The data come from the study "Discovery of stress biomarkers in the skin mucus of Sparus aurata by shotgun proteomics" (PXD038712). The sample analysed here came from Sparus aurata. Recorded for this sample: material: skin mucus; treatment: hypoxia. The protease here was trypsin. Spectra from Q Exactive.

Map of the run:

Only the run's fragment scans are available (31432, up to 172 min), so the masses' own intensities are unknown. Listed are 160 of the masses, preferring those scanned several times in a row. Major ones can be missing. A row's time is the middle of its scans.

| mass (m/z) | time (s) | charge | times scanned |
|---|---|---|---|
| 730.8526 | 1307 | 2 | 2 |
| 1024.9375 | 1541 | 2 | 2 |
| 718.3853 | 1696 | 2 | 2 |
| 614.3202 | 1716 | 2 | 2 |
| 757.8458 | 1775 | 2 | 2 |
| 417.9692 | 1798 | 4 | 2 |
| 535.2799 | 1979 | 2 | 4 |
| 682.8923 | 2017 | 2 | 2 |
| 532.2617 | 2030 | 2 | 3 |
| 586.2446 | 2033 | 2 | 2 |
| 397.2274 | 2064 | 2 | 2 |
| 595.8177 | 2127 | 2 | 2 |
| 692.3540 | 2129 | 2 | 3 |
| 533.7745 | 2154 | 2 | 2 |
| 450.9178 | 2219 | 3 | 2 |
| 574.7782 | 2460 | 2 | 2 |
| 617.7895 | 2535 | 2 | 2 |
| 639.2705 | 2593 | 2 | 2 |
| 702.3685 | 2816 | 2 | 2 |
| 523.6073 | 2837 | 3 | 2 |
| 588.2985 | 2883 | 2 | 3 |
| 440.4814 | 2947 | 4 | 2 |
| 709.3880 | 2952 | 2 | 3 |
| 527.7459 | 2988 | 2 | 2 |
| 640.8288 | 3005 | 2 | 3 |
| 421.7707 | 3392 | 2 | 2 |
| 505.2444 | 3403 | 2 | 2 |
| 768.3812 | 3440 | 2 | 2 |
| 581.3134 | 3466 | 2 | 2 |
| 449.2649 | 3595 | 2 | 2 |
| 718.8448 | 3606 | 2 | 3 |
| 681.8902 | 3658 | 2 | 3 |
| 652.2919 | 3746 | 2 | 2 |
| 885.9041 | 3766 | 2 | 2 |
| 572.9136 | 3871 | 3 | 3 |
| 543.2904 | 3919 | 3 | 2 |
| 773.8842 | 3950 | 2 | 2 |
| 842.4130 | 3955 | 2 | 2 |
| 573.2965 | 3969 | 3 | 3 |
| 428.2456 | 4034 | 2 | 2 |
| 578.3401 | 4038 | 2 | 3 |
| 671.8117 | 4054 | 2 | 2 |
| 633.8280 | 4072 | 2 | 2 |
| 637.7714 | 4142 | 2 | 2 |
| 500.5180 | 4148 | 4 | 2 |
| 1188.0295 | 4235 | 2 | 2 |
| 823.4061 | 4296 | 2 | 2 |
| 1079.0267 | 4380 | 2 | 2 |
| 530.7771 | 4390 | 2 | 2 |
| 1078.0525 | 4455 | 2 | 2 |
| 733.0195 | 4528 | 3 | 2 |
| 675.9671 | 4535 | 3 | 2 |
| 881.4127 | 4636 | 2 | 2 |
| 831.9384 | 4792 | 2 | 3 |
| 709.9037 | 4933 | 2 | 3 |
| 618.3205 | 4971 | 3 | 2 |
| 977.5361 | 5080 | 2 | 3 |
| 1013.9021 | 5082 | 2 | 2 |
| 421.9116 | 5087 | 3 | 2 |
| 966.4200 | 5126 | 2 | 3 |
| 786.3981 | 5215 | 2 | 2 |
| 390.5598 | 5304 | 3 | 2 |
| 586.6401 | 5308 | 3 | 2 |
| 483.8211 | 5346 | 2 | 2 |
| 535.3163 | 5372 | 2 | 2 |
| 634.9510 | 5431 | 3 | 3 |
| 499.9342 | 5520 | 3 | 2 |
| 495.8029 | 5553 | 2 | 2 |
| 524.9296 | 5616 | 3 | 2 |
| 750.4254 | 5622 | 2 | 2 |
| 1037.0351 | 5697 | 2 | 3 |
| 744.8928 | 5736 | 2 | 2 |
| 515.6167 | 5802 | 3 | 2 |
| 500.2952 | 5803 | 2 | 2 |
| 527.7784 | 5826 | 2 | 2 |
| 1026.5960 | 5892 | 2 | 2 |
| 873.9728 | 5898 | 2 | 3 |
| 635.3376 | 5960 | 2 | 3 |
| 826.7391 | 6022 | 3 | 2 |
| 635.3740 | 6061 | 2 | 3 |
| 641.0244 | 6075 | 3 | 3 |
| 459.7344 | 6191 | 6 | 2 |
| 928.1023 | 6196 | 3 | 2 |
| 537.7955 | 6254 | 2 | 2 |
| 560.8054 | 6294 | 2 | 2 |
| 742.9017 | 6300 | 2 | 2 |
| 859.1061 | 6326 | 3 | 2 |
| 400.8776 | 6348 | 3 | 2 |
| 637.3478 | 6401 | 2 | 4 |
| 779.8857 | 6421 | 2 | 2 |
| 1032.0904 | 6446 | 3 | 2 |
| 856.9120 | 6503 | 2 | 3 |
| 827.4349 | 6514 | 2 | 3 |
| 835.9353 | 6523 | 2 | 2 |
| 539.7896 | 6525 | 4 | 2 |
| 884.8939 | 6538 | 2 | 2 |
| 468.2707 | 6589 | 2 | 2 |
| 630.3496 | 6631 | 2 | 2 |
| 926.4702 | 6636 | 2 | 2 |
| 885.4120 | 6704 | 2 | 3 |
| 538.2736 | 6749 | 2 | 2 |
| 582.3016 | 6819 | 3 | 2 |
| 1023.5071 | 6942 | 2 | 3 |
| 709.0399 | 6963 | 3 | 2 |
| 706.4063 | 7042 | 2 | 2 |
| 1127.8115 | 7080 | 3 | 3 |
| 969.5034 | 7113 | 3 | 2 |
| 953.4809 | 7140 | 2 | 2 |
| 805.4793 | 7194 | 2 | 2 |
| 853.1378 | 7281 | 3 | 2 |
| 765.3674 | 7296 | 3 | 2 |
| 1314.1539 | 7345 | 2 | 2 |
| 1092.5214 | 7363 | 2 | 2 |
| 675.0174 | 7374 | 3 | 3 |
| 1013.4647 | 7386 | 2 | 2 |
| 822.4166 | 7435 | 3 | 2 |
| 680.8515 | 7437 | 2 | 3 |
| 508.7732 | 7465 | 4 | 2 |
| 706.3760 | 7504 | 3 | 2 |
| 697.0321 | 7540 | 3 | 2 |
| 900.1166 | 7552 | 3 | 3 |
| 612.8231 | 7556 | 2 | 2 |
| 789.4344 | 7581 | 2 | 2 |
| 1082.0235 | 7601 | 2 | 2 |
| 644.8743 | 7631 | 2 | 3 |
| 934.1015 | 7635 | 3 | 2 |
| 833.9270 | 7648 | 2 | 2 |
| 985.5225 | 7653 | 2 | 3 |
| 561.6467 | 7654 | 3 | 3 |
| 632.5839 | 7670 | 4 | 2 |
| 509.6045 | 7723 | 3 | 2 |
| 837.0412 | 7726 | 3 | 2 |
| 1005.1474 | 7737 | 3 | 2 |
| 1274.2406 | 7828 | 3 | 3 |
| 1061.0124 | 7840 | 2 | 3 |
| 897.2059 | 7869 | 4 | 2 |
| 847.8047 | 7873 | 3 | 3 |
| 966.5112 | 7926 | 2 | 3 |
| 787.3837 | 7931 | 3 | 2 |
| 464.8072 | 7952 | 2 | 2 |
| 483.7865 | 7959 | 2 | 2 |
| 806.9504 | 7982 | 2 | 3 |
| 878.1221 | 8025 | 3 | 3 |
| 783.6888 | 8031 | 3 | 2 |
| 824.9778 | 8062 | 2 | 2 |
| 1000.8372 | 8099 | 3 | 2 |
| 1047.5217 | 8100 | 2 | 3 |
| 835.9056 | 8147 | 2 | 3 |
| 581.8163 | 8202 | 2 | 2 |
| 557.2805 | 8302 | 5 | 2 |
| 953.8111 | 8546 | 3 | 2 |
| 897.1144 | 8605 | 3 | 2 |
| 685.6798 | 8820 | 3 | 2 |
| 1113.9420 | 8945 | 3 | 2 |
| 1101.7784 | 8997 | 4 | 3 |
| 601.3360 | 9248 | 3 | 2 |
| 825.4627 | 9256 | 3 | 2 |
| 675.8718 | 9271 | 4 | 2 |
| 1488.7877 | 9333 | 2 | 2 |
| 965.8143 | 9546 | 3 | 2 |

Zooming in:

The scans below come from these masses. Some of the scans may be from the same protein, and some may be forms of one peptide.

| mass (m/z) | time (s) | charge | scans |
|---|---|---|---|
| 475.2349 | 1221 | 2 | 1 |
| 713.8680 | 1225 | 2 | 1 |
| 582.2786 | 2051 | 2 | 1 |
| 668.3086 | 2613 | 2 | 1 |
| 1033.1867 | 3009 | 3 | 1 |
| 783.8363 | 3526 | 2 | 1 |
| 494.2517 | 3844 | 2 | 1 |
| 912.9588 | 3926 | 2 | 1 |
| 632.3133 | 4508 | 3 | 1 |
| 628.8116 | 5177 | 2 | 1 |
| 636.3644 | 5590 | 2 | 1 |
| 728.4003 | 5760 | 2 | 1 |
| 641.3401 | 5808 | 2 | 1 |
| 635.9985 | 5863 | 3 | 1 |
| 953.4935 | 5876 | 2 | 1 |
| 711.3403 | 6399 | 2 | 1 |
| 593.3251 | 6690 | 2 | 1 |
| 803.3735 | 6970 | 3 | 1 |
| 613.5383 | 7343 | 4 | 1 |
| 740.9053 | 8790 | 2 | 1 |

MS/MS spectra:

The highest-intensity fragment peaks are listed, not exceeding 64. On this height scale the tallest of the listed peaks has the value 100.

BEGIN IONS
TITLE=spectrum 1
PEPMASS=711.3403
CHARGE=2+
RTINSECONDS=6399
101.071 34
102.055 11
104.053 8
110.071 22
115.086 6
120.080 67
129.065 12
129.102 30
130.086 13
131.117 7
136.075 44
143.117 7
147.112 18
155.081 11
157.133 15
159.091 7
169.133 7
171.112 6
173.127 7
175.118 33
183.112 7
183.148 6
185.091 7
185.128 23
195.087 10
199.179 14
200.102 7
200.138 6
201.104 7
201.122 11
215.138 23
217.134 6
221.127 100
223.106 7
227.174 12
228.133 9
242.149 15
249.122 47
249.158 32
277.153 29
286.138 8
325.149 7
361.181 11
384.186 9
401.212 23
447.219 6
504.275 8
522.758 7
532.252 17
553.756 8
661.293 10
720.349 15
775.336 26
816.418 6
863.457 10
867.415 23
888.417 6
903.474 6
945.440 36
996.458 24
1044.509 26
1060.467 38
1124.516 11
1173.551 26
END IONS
Sequence: TFLDGLNEMPER (prob. 99%)
Explained peaks: 175.118: y1, 401.212: y3, 532.252: y4, 661.293: y5, 775.336: y6, 888.417: y7, 945.440: y8, 1060.467: y9, 1173.551: y10, 249.122: b2, 384.186: y3-NH3, 221.127: a2, 143.117: internal GL-CO, 171.112: internal GL, 200.138: internal LN-CO, 228.133: internal LN, 286.138: internal LDG, 102.055: imm. E, 104.053: imm. M, 120.080: imm. F

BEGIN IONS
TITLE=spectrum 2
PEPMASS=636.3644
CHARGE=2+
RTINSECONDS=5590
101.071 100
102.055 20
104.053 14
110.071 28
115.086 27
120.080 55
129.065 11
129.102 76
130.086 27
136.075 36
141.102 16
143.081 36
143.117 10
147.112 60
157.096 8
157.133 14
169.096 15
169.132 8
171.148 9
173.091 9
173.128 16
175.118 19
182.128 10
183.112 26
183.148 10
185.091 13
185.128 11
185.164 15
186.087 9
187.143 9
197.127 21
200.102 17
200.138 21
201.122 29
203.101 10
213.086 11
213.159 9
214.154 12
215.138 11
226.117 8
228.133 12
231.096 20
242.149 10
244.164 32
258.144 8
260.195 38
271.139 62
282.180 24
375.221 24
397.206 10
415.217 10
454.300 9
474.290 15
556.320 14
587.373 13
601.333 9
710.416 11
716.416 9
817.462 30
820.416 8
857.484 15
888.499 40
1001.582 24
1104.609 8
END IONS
Sequence: AAQLATEIVDLK (prob. 99%)
Explained peaks: 147.112: y1, 260.195: y2, 375.221: y3, 474.290: y4, 587.373: y5, 716.416: y6, 817.462: y7, 888.499: y8, 1001.582: y9, 143.081: b2, 271.139: b3, 129.102: y1-H2O, 130.086: y1-NH3, 556.320: y10-H2O²⁺, 115.086: a2, 415.217: internal LATE, 101.071: imm. Q, 102.055: imm. E

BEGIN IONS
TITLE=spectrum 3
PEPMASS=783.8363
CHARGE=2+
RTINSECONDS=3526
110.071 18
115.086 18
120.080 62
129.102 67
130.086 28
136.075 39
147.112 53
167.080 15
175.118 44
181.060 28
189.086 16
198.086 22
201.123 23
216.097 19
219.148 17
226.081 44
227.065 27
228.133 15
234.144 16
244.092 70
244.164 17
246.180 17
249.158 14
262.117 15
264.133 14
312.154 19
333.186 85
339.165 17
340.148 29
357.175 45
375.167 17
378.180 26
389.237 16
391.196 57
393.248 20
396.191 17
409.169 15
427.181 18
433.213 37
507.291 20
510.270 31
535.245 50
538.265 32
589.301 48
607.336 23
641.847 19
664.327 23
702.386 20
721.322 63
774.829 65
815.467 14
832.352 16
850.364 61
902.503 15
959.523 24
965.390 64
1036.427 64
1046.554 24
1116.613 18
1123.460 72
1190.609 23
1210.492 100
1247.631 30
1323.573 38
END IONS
Sequence: QDLSSADEWSDGTR (prob. 99%)
Explained peaks: 175.118: y1, 333.186: y3, 535.245: y5, 721.322: y6, 850.364: y7, 965.390: y8, 1036.427: y9, 1123.460: y10, 1210.492: y11, 1323.573: y12, 244.092: b2, 357.175: b3, 832.352: y7-H2O, 226.081: b2-H2O, 227.065: b2-NH3, 339.165: b3-H2O, 340.148: b3-NH3, 427.181: b4-NH3, 216.097: a2, 774.829: prec-H2O²⁺, 201.123: internal LS

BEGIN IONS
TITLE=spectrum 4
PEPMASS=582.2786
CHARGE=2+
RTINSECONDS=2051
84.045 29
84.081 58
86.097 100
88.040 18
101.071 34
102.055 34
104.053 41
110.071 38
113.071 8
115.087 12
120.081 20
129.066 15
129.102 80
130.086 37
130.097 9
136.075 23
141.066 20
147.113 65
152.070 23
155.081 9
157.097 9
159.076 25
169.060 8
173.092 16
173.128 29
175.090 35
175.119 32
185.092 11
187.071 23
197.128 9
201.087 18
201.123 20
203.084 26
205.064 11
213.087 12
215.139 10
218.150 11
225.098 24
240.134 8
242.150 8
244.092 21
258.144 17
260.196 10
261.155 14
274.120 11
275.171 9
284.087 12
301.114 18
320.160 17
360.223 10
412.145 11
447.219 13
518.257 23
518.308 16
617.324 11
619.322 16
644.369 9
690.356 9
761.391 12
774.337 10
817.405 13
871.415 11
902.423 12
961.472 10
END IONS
Sequence: MAAEATQWQK (prob. 99%)
Explained peaks: 147.113: y1, 275.171: y2, 690.356: y5, 761.391: y6, 961.472: y8, 203.084: b2, 274.120: b3, 129.102: y1-H2O, 130.086: y1-NH3, 258.144: y2-NH3, 175.090: a2, 84.045: imm. E-H2O, 84.081: imm. K-NH3, 101.071: imm. Q, 102.055: imm. E, 104.053: imm. M

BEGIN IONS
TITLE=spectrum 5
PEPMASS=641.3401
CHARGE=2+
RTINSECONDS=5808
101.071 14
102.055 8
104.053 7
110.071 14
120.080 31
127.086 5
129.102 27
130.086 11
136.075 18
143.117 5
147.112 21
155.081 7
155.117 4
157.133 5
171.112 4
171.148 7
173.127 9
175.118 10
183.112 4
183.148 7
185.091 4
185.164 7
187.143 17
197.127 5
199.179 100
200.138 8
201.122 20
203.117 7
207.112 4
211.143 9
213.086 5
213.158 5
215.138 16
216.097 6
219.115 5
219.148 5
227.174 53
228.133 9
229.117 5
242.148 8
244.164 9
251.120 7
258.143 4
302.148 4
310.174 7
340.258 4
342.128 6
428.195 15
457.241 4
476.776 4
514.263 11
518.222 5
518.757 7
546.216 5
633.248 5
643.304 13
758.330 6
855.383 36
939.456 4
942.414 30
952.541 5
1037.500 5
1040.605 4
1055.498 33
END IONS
Sequence: LIISPDEGFYK (prob. 99%)
Explained peaks: 147.112: y1, 310.174: y2, 457.241: y3, 514.263: y4, 643.304: y5, 758.330: y6, 855.383: y7, 428.195: y7²⁺, 942.414: y8, 1055.498: y9, 227.174: b2, 340.258: b3, 129.102: y1-H2O, 130.086: y1-NH3, 199.179: a2, 173.127: internal IS-CO, 183.112: internal IS-H2O, 185.091: internal SP, 201.122: internal IS, 213.086: internal PD, 342.128: internal PDE, 546.216: internal PDEGF, 102.055: imm. E, 120.080: imm. F, 136.075: imm. Y

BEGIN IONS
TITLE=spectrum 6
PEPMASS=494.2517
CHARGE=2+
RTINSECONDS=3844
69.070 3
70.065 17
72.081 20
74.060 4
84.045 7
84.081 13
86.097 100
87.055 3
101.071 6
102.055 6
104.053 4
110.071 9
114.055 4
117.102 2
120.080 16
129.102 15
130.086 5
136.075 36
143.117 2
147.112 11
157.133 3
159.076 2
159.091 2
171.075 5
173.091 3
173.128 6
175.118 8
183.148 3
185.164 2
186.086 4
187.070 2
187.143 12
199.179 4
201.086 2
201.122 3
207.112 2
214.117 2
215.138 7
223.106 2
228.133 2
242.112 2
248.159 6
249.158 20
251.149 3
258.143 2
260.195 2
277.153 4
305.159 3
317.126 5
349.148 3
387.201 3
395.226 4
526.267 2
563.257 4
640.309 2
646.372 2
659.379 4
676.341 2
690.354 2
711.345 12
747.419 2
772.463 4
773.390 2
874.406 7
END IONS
Sequence: IYANMFTK (prob. 99%)
Explained peaks: 147.112: y1, 248.159: y2, 395.226: y3, 526.267: y4, 640.309: y5, 711.345: y6, 874.406: y7, 277.153: b2, 129.102: y1-H2O, 130.086: y1-NH3, 249.158: a2, 186.086: internal AN, 317.126: internal ANM, 349.148: internal YAN, 74.060: imm. T, 84.081: imm. K-NH3, 86.097: imm. L/I, 87.055: imm. N, 104.053: imm. M, 120.080: imm. F, 136.075: imm. Y

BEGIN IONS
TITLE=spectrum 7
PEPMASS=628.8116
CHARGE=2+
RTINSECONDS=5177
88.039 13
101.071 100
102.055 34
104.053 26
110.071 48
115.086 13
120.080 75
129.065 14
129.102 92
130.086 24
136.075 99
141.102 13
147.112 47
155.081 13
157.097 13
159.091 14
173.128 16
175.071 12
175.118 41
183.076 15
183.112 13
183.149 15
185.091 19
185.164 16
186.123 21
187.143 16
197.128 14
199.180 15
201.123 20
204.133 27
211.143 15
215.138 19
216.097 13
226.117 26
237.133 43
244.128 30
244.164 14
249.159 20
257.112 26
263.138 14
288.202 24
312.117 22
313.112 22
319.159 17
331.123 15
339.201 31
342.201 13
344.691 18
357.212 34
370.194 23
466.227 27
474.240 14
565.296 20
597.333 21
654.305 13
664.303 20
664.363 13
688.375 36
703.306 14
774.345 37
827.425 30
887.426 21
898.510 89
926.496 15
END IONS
Sequence: DSQVYVVFDGK (prob. 99%)
Explained peaks: 147.112: y1, 204.133: y2, 319.159: y3, 466.227: y4, 565.296: y5, 664.363: y6, 827.425: y7, 926.496: y8, 331.123: b3, 129.102: y1-H2O, 130.086: y1-NH3, 186.123: y2-H2O, 313.112: b3-H2O, 88.039: a1, 175.071: a2, 101.071: imm. Q, 120.080: imm. F, 136.075: imm. Y

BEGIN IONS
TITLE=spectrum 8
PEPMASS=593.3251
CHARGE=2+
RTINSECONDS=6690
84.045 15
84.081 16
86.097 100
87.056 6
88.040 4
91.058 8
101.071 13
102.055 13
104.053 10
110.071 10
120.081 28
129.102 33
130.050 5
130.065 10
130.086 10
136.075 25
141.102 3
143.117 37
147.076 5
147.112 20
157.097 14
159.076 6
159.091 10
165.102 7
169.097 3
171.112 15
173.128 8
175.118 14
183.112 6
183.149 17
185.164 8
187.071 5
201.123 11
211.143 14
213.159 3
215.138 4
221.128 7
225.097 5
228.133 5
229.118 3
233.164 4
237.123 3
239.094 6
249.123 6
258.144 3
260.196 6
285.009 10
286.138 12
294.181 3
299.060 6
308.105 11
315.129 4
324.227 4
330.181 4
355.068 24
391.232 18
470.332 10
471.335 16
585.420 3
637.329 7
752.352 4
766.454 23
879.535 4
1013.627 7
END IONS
Sequence: INGPNWIPFK (prob. 90%)
Explained peaks: 147.112: y1, 294.181: y2, 391.232: y3, 228.133: b2, 129.102: y1-H2O, 130.086: y1-NH3, 84.081: imm. K-NH3, 86.097: imm. L/I, 87.056: imm. N, 120.081: imm. F, 159.091: imm. W

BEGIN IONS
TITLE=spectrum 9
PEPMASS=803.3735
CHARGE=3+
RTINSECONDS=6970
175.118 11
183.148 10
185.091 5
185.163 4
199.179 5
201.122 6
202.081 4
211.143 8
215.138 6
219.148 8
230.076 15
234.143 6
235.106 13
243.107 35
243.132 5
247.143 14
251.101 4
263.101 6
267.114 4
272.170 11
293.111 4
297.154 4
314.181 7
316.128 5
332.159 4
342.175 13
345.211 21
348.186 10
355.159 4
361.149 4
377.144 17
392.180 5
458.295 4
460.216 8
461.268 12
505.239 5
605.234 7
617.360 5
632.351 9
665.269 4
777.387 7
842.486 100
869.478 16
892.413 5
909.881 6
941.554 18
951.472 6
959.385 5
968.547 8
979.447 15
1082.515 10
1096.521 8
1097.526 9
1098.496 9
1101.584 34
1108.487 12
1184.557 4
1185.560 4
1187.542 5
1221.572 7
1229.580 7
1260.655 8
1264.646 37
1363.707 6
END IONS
Sequence: WETGMPSTSPIIESDC(+57.02)GVLNSK (prob. 90%)
Explained peaks: 234.143: y2, 348.186: y3, 461.268: y4, 617.360: y6, 777.387: y7, 892.413: y8, 979.447: y9, 1108.487: y10, 1221.572: y11, 316.128: b2, 605.234: b5, 1187.542: b11, 959.385: b9-H2O
Probable second peptide in the scan: GGQVYC(+57.02)VPIGGMLVR (2+), giving 175.118: y1, 243.107: b3, 342.175: b4, 505.239: b5, 632.351: y6, 665.269: b6, 842.486: y8, 941.554: y9, 1101.584: y10, 1264.646: y11, 1363.707: y12

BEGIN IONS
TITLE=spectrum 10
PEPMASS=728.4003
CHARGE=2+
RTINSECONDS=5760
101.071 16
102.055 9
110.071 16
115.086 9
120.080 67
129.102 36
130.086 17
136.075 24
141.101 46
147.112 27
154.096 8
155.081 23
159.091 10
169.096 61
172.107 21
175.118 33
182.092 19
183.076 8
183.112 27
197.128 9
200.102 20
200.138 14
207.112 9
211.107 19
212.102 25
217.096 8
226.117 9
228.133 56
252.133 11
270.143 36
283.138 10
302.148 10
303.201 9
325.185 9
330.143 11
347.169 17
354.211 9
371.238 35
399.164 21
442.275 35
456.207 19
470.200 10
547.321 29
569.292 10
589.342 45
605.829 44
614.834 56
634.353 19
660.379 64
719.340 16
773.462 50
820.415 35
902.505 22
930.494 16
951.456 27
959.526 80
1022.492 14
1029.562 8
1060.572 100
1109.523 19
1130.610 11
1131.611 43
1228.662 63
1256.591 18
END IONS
Sequence: LNPATGELAFAPVR (prob. 99%)
Explained peaks: 175.118: y1, 371.238: y3, 442.275: y4, 589.342: y5, 660.379: y6, 773.462: y7, 902.505: y8, 959.526: y9, 1060.572: y10, 1131.611: y11, 1228.662: y12, 614.834: y12²⁺, 228.133: b2, 325.185: b3, 354.211: y3-NH3, 605.829: y12-H2O²⁺, 211.107: b2-NH3, 200.138: a2, 141.101: internal PA-CO, 169.096: internal PA, 197.128: internal PV, 212.102: internal NP, 252.133: internal PAT-H2O, 270.143: internal PAT, 283.138: internal NPA, 456.207: internal PATGE, 569.292: internal PATGEL, 102.055: imm. E, 120.080: imm. F

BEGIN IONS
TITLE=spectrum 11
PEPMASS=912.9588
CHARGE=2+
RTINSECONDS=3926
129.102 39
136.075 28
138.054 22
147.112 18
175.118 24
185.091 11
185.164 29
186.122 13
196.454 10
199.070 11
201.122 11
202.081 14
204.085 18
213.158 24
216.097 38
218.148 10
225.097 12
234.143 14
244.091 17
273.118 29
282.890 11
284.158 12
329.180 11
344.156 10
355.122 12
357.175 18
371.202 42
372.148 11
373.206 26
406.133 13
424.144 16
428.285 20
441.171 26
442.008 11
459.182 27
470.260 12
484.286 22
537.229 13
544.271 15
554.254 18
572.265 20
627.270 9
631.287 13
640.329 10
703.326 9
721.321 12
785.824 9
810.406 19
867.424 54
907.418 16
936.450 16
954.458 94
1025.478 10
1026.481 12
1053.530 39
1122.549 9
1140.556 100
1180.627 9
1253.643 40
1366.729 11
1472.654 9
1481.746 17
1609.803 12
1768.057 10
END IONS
Sequence: SQGADLLSVSGPNDLHSK (prob. 99%)
Explained peaks: 147.112: y1, 234.143: y2, 371.202: y3, 484.286: y4, 810.406: y7, 867.424: y8, 954.458: y9, 1053.530: y10, 1140.556: y11, 1253.643: y12, 1366.729: y13, 1481.746: y14, 1609.803: y16, 216.097: b2, 273.118: b3, 344.156: b4, 459.182: b5, 572.265: b6, 129.102: y1-H2O, 936.450: y9-H2O, 1122.549: y11-H2O, 199.070: b2-NH3, 441.171: b5-H2O, 554.254: b6-H2O, 544.271: a6, 201.122: internal LS, 225.097: internal HS, 244.091: internal GAD, 357.175: internal GADL, 372.148: internal QGAD

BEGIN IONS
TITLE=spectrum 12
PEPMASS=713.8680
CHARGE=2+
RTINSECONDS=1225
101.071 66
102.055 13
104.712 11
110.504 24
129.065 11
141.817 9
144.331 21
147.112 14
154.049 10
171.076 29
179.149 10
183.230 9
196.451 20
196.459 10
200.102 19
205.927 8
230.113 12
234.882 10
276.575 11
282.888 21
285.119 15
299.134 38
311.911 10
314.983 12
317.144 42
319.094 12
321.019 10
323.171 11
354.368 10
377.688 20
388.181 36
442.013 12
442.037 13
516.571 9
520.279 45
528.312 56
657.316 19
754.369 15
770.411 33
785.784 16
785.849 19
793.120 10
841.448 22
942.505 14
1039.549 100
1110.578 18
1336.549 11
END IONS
Sequence: STQAPTAGGQPANVK (prob. 99%)
Explained peaks: 147.112: y1, 528.312: y5, 770.411: y8, 841.448: y9, 942.505: y10, 1039.549: y11, 520.279: y11²⁺, 1110.578: y12, 317.144: b3, 388.181: b4, 657.316: b7, 171.076: b2-H2O, 299.134: b3-H2O, 129.065: internal AG, 200.102: internal QA, 230.113: internal TQ, 101.071: imm. Q

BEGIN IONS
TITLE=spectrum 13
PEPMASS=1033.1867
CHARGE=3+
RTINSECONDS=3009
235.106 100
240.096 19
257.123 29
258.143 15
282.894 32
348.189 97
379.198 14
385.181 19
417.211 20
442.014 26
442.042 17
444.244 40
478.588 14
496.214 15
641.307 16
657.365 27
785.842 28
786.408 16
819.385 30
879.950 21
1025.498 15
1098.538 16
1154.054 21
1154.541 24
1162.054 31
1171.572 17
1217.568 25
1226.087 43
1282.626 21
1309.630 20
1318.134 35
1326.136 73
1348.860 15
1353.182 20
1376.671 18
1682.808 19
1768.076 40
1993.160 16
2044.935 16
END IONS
Sequence: AYLVSLQQQQQQQQQQQQQEGRPAEK (prob. 90%)
Explained peaks: 444.244: y4, 657.365: y6, 786.408: y7, 1682.808: y14, 1162.054: y19²⁺, 1226.087: y20²⁺, 1282.626: y21²⁺, 1326.136: y22²⁺, 235.106: b2, 348.189: b3, 258.143: y2-H2O, 1025.498: y9-NH3, 641.307: y11-NH3²⁺, 1217.568: y20-NH3²⁺, 257.123: internal QQ, 385.181: internal QQQ

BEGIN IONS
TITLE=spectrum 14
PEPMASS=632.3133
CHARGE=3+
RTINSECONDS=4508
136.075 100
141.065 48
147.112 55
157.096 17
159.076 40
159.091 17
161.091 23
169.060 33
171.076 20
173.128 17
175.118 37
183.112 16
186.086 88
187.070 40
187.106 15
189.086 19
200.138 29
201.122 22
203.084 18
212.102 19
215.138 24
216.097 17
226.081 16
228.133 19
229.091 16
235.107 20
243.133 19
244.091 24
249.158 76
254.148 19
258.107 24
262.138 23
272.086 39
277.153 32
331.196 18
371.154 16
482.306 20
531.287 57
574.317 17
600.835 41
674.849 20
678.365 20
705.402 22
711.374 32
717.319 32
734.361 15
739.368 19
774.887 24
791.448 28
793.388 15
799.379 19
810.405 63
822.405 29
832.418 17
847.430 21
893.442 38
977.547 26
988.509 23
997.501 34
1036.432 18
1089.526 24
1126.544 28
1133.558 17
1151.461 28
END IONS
Sequence: ANLENNLESAQHALQDK (prob. 99%)
Explained peaks: 147.112: y1, 262.138: y2, 574.317: y5, 711.374: y6, 997.501: y9, 1126.544: y10, 734.361: y13²⁺, 186.086: b2, 822.405: y7-NH3, 893.442: y8-NH3, 169.060: b2-NH3

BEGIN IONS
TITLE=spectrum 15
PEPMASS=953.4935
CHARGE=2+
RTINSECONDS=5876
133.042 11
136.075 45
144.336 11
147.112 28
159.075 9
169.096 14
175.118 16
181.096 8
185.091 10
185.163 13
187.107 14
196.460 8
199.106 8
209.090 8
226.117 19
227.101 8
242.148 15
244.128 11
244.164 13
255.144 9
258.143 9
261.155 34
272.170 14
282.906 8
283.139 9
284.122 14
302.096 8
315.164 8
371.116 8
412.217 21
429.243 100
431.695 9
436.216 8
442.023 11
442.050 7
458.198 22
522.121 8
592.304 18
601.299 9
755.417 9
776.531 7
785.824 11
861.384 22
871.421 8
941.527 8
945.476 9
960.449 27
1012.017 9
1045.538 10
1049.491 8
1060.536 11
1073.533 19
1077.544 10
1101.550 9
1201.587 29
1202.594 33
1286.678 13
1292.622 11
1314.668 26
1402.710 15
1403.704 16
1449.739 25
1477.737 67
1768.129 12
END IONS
Sequence: ARDDFQQVIQLYPANK (prob. 99%)
Explained peaks: 147.112: y1, 261.155: y2, 429.243: y4, 592.304: y5, 458.198: b4, 861.384: b7, 960.449: b8, 1073.533: b9, 1201.587: b10, 601.299: b10²⁺, 1314.668: b11, 1477.737: b12, 244.128: y2-NH3, 315.164: y3-NH3, 412.217: y4-NH3, 1045.538: a9, 1286.678: a11, 1449.739: a12, 169.096: internal PA, 242.148: internal IQ, 283.139: internal PAN, 136.075: imm. Y, 1202.594: b10 M+1

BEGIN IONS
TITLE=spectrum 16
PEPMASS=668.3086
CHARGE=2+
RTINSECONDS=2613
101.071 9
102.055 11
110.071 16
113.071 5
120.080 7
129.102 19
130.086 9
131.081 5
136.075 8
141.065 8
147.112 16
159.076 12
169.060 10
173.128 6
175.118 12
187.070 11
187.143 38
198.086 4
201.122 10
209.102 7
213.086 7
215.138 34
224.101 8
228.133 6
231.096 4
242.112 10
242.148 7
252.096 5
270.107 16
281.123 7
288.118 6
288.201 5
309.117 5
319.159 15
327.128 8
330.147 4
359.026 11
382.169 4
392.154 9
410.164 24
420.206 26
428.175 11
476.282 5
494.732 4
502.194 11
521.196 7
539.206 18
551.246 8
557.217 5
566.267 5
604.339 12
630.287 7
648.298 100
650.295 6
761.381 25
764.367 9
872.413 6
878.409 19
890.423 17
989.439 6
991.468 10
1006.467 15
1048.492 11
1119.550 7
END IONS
Sequence: EGTGTELPMTGDK (prob. 99%)
Explained peaks: 147.112: y1, 319.159: y3, 420.206: y4, 551.246: y5, 648.298: y6, 761.381: y7, 890.423: y8, 991.468: y9, 1048.492: y10, 187.070: b2, 288.118: b3, 129.102: y1-H2O, 130.086: y1-NH3, 630.287: y6-H2O, 872.413: y8-H2O, 566.267: y11-H2O²⁺, 169.060: b2-H2O, 270.107: b3-H2O, 327.128: b4-H2O, 428.175: b5-H2O, 557.217: b6-H2O, 102.055: a1, 159.076: a2, 213.086: internal TE-H2O, 231.096: internal TE, 330.147: internal PMT, 502.194: internal PMTGD
Probable second peptide in the scan: TLIQNC(+57.02)GASTIR (2+), giving 175.118: y1, 215.138: b2, 288.201: y2, 476.282: y4, 604.339: y6, 764.367: y7, 878.409: y8, 1006.467: y9, 1119.550: y10

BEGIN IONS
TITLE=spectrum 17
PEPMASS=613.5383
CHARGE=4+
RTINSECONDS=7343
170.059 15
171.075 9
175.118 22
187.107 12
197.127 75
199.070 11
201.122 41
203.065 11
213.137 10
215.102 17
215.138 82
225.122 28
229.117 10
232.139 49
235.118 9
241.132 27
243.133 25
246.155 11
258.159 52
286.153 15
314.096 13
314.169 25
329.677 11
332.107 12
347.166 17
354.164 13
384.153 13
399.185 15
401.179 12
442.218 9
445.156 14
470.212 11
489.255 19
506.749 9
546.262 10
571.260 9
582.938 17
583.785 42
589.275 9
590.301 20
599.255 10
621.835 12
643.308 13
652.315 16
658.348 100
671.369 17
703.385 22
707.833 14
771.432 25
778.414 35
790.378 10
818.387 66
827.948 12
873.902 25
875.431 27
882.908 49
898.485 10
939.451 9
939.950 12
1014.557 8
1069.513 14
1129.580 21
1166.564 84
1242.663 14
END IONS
Sequence: ELESDIEGFQHPGHGDLTGWAR (prob. 99%)
Explained peaks: 175.118: y1, 246.155: y2, 489.255: y4, 590.301: y5, 703.385: y6, 875.431: y8, 506.749: y9²⁺, 1069.513: y10, 1166.564: y11, 583.785: y11²⁺, 652.315: y12²⁺, 818.387: y15²⁺, 882.908: y16²⁺, 939.451: y17²⁺, 243.133: b2, 643.308: y12-H2O²⁺, 707.833: y13-NH3²⁺, 873.902: y16-H2O²⁺, 225.122: b2-H2O, 354.164: b3-H2O, 215.138: a2, 201.122: internal DI-CO, 203.065: internal SD, 229.117: internal DI, 235.118: internal HP, 314.096: internal ESD-H2O, 332.107: internal ESD, 470.212: internal GFQH, 939.950: y17²⁺ M+1

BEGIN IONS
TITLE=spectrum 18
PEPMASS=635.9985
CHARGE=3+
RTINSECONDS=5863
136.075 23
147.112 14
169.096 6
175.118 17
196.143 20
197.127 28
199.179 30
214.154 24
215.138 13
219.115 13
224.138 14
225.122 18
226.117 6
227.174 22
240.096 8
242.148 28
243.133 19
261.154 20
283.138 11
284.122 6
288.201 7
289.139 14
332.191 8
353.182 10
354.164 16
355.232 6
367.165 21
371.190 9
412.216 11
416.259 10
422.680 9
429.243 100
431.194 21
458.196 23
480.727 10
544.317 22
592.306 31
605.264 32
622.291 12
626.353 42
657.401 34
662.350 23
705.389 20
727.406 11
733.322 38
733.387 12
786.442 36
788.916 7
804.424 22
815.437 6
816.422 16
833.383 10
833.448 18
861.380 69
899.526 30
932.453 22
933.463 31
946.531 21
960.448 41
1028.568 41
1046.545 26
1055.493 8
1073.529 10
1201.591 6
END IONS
The same neutral mass as scan 15, at another charge and at about the same time. The peaks in common include scan 15's b7, b8, b9, b10, y1, y2, y4 and y5.
Sequence: ARDDFQQVIQLYPANK (prob. 99%)
Explained peaks: 147.112: y1, 261.154: y2, 332.191: y3, 429.243: y4, 592.306: y5, 705.389: y6, 833.448: y7, 946.531: y8, 458.196: b4, 605.264: b5, 733.322: b6, 367.165: b6²⁺, 861.380: b7, 431.194: b7²⁺, 960.448: b8, 480.727: b8²⁺, 1073.529: b9, 1201.591: b10, 412.216: y4-NH3, 816.422: y7-NH3, 1028.568: y9-NH3, 422.680: b7-NH3²⁺, 833.383: a7, 932.453: a8, 169.096: internal PA, 283.138: internal PAN, 355.232: internal IQL, 136.075: imm. Y
Probable second peptide in the scan: QLELELQQLR (2+), giving 175.118: y1, 242.148: b2, 288.201: y2, 371.190: b3, 416.259: y3, 544.317: y4, 657.401: y5, 786.442: y6, 899.526: y7

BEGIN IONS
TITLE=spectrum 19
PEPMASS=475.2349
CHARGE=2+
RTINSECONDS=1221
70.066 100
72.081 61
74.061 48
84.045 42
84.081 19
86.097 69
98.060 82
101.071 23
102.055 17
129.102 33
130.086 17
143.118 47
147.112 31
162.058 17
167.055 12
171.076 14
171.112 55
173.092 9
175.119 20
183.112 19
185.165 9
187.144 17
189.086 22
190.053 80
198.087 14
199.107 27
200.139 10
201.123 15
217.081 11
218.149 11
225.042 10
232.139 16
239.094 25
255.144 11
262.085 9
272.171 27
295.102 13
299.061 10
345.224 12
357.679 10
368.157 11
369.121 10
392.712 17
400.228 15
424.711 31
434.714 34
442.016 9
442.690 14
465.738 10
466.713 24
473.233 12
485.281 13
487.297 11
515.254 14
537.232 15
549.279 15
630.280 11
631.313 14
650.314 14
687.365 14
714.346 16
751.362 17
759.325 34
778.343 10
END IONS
Sequence: TPTIDQM(+15.99)K (prob. 99%)
Explained peaks: 147.112: y1, 537.232: y4, 650.314: y5, 751.362: y6, 424.711: y7²⁺, 199.107: b2, 129.102: y1-H2O, 130.086: y1-NH3, 473.233: y4-CH4SO, 687.365: y6-CH4SO, 392.712: y7-CH4SO²⁺, 74.061: a1, 171.112: a2, 70.066: imm. P, 84.045: imm. Q-NH3, 84.081: imm. K-NH3, 86.097: imm. L/I, 101.071: imm. Q

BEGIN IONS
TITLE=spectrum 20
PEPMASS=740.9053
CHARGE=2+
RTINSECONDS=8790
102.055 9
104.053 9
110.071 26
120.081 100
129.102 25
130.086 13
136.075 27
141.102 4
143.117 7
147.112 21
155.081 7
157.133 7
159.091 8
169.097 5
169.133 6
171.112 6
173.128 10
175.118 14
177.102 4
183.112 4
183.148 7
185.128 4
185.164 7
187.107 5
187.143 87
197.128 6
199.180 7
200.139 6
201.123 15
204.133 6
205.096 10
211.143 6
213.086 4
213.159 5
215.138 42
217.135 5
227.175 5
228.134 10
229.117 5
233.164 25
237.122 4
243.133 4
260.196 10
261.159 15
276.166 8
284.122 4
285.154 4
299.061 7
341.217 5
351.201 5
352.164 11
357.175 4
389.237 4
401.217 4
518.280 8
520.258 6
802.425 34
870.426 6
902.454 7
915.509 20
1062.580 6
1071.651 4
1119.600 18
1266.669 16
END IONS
Sequence: TLFGFLGNIEELK (prob. 99%)
Explained peaks: 147.112: y1, 260.196: y2, 389.237: y3, 518.280: y4, 802.425: y7, 915.509: y8, 1062.580: y9, 1119.600: y10, 1266.669: y11, 215.138: b2, 129.102: y1-H2O, 130.086: y1-NH3, 197.128: b2-H2O, 401.217: b4-H2O, 187.143: a2, 143.117: internal LG-CO, 171.112: internal LG, 177.102: internal FG-CO, 200.139: internal NI-CO, 205.096: internal FG, 228.134: internal NI, 233.164: internal LF-CO, 243.133: internal IE, 261.159: internal LF, 285.154: internal LGN, 352.164: internal FGF, 357.175: internal NIE, 102.055: imm. E, 120.081: imm. F

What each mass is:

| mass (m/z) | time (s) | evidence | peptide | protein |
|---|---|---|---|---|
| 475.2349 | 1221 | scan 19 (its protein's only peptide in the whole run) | TPTIDQM(+15.99)K | MAPK1 (rests on one peptide) |
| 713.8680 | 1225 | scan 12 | STQAPTAGGQPANVK | ARID1A |
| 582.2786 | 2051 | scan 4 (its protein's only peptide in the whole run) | MAAEATQWQK | srpk1b (rests on one peptide) |
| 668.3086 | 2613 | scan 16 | EGTGTELPMTGDK | FKBP4 |
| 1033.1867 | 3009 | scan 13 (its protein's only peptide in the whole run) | AYLVSLQQQQQQQQQQQQQEGRPAEK | TNIK (rests on one peptide) |
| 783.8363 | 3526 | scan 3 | QDLSSADEWSDGTR | LY75 |
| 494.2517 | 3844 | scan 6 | IYANMFTK | FKBP4 |
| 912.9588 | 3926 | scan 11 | SQGADLLSVSGPNDLHSK | LY75 |
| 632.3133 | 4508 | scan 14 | ANLENNLESAQHALQDK | EEA1 |
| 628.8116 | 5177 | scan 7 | DSQVYVVFDGK | f11r.1 |
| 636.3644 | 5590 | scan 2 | AAQLATEIVDLK | EEA1 |
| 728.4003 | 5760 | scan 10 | LNPATGELAFAPVR | f11r.1 |
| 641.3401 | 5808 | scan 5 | LIISPDEGFYK | ube2m |
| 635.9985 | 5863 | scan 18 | ARDDFQQVIQLYPANK | FKBP4 |
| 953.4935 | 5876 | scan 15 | ARDDFQQVIQLYPANK | FKBP4 |
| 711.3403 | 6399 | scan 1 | TFLDGLNEMPER | LY75 |
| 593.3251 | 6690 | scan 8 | INGPNWIPFK | LY75 |
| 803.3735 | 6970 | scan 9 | WETGMPSTSPIIESDC(+57.02)GVLNSK | LY75 |
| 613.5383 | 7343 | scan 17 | ELESDIEGFQHPGHGDLTGWAR | UNG |
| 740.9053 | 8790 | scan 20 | TLFGFLGNIEELK | SRSF11 |

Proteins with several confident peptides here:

- Scans 1, 3, 8, 9 and 11: 5 peptides of Lymphocyte antigen 75 (LY75, A0A671XYD7). These scans cover residues 241-270, 297-318, 1237-1246 and 1451-1464 of its 1731 residues.
- Scans 2 and 14: 2 peptides of Early endosome antigen 1 (EEA1, A0A671X967). These scans cover residues 149-160 and 652-668 of its 1400 residues.
- Scans 6, 15, 16 and 18: 3 peptides of peptidylprolyl isomerase (FKBP4, A0A671VQE1). These scans cover residues 40-52, 372-387 and 410-417 of its 455 residues.
- Scans 7 and 10: 2 peptides of Junctional adhesion molecule A (f11r.1, A0A671YGY1). These scans cover residues 87-97 and 208-221 of its 320 residues.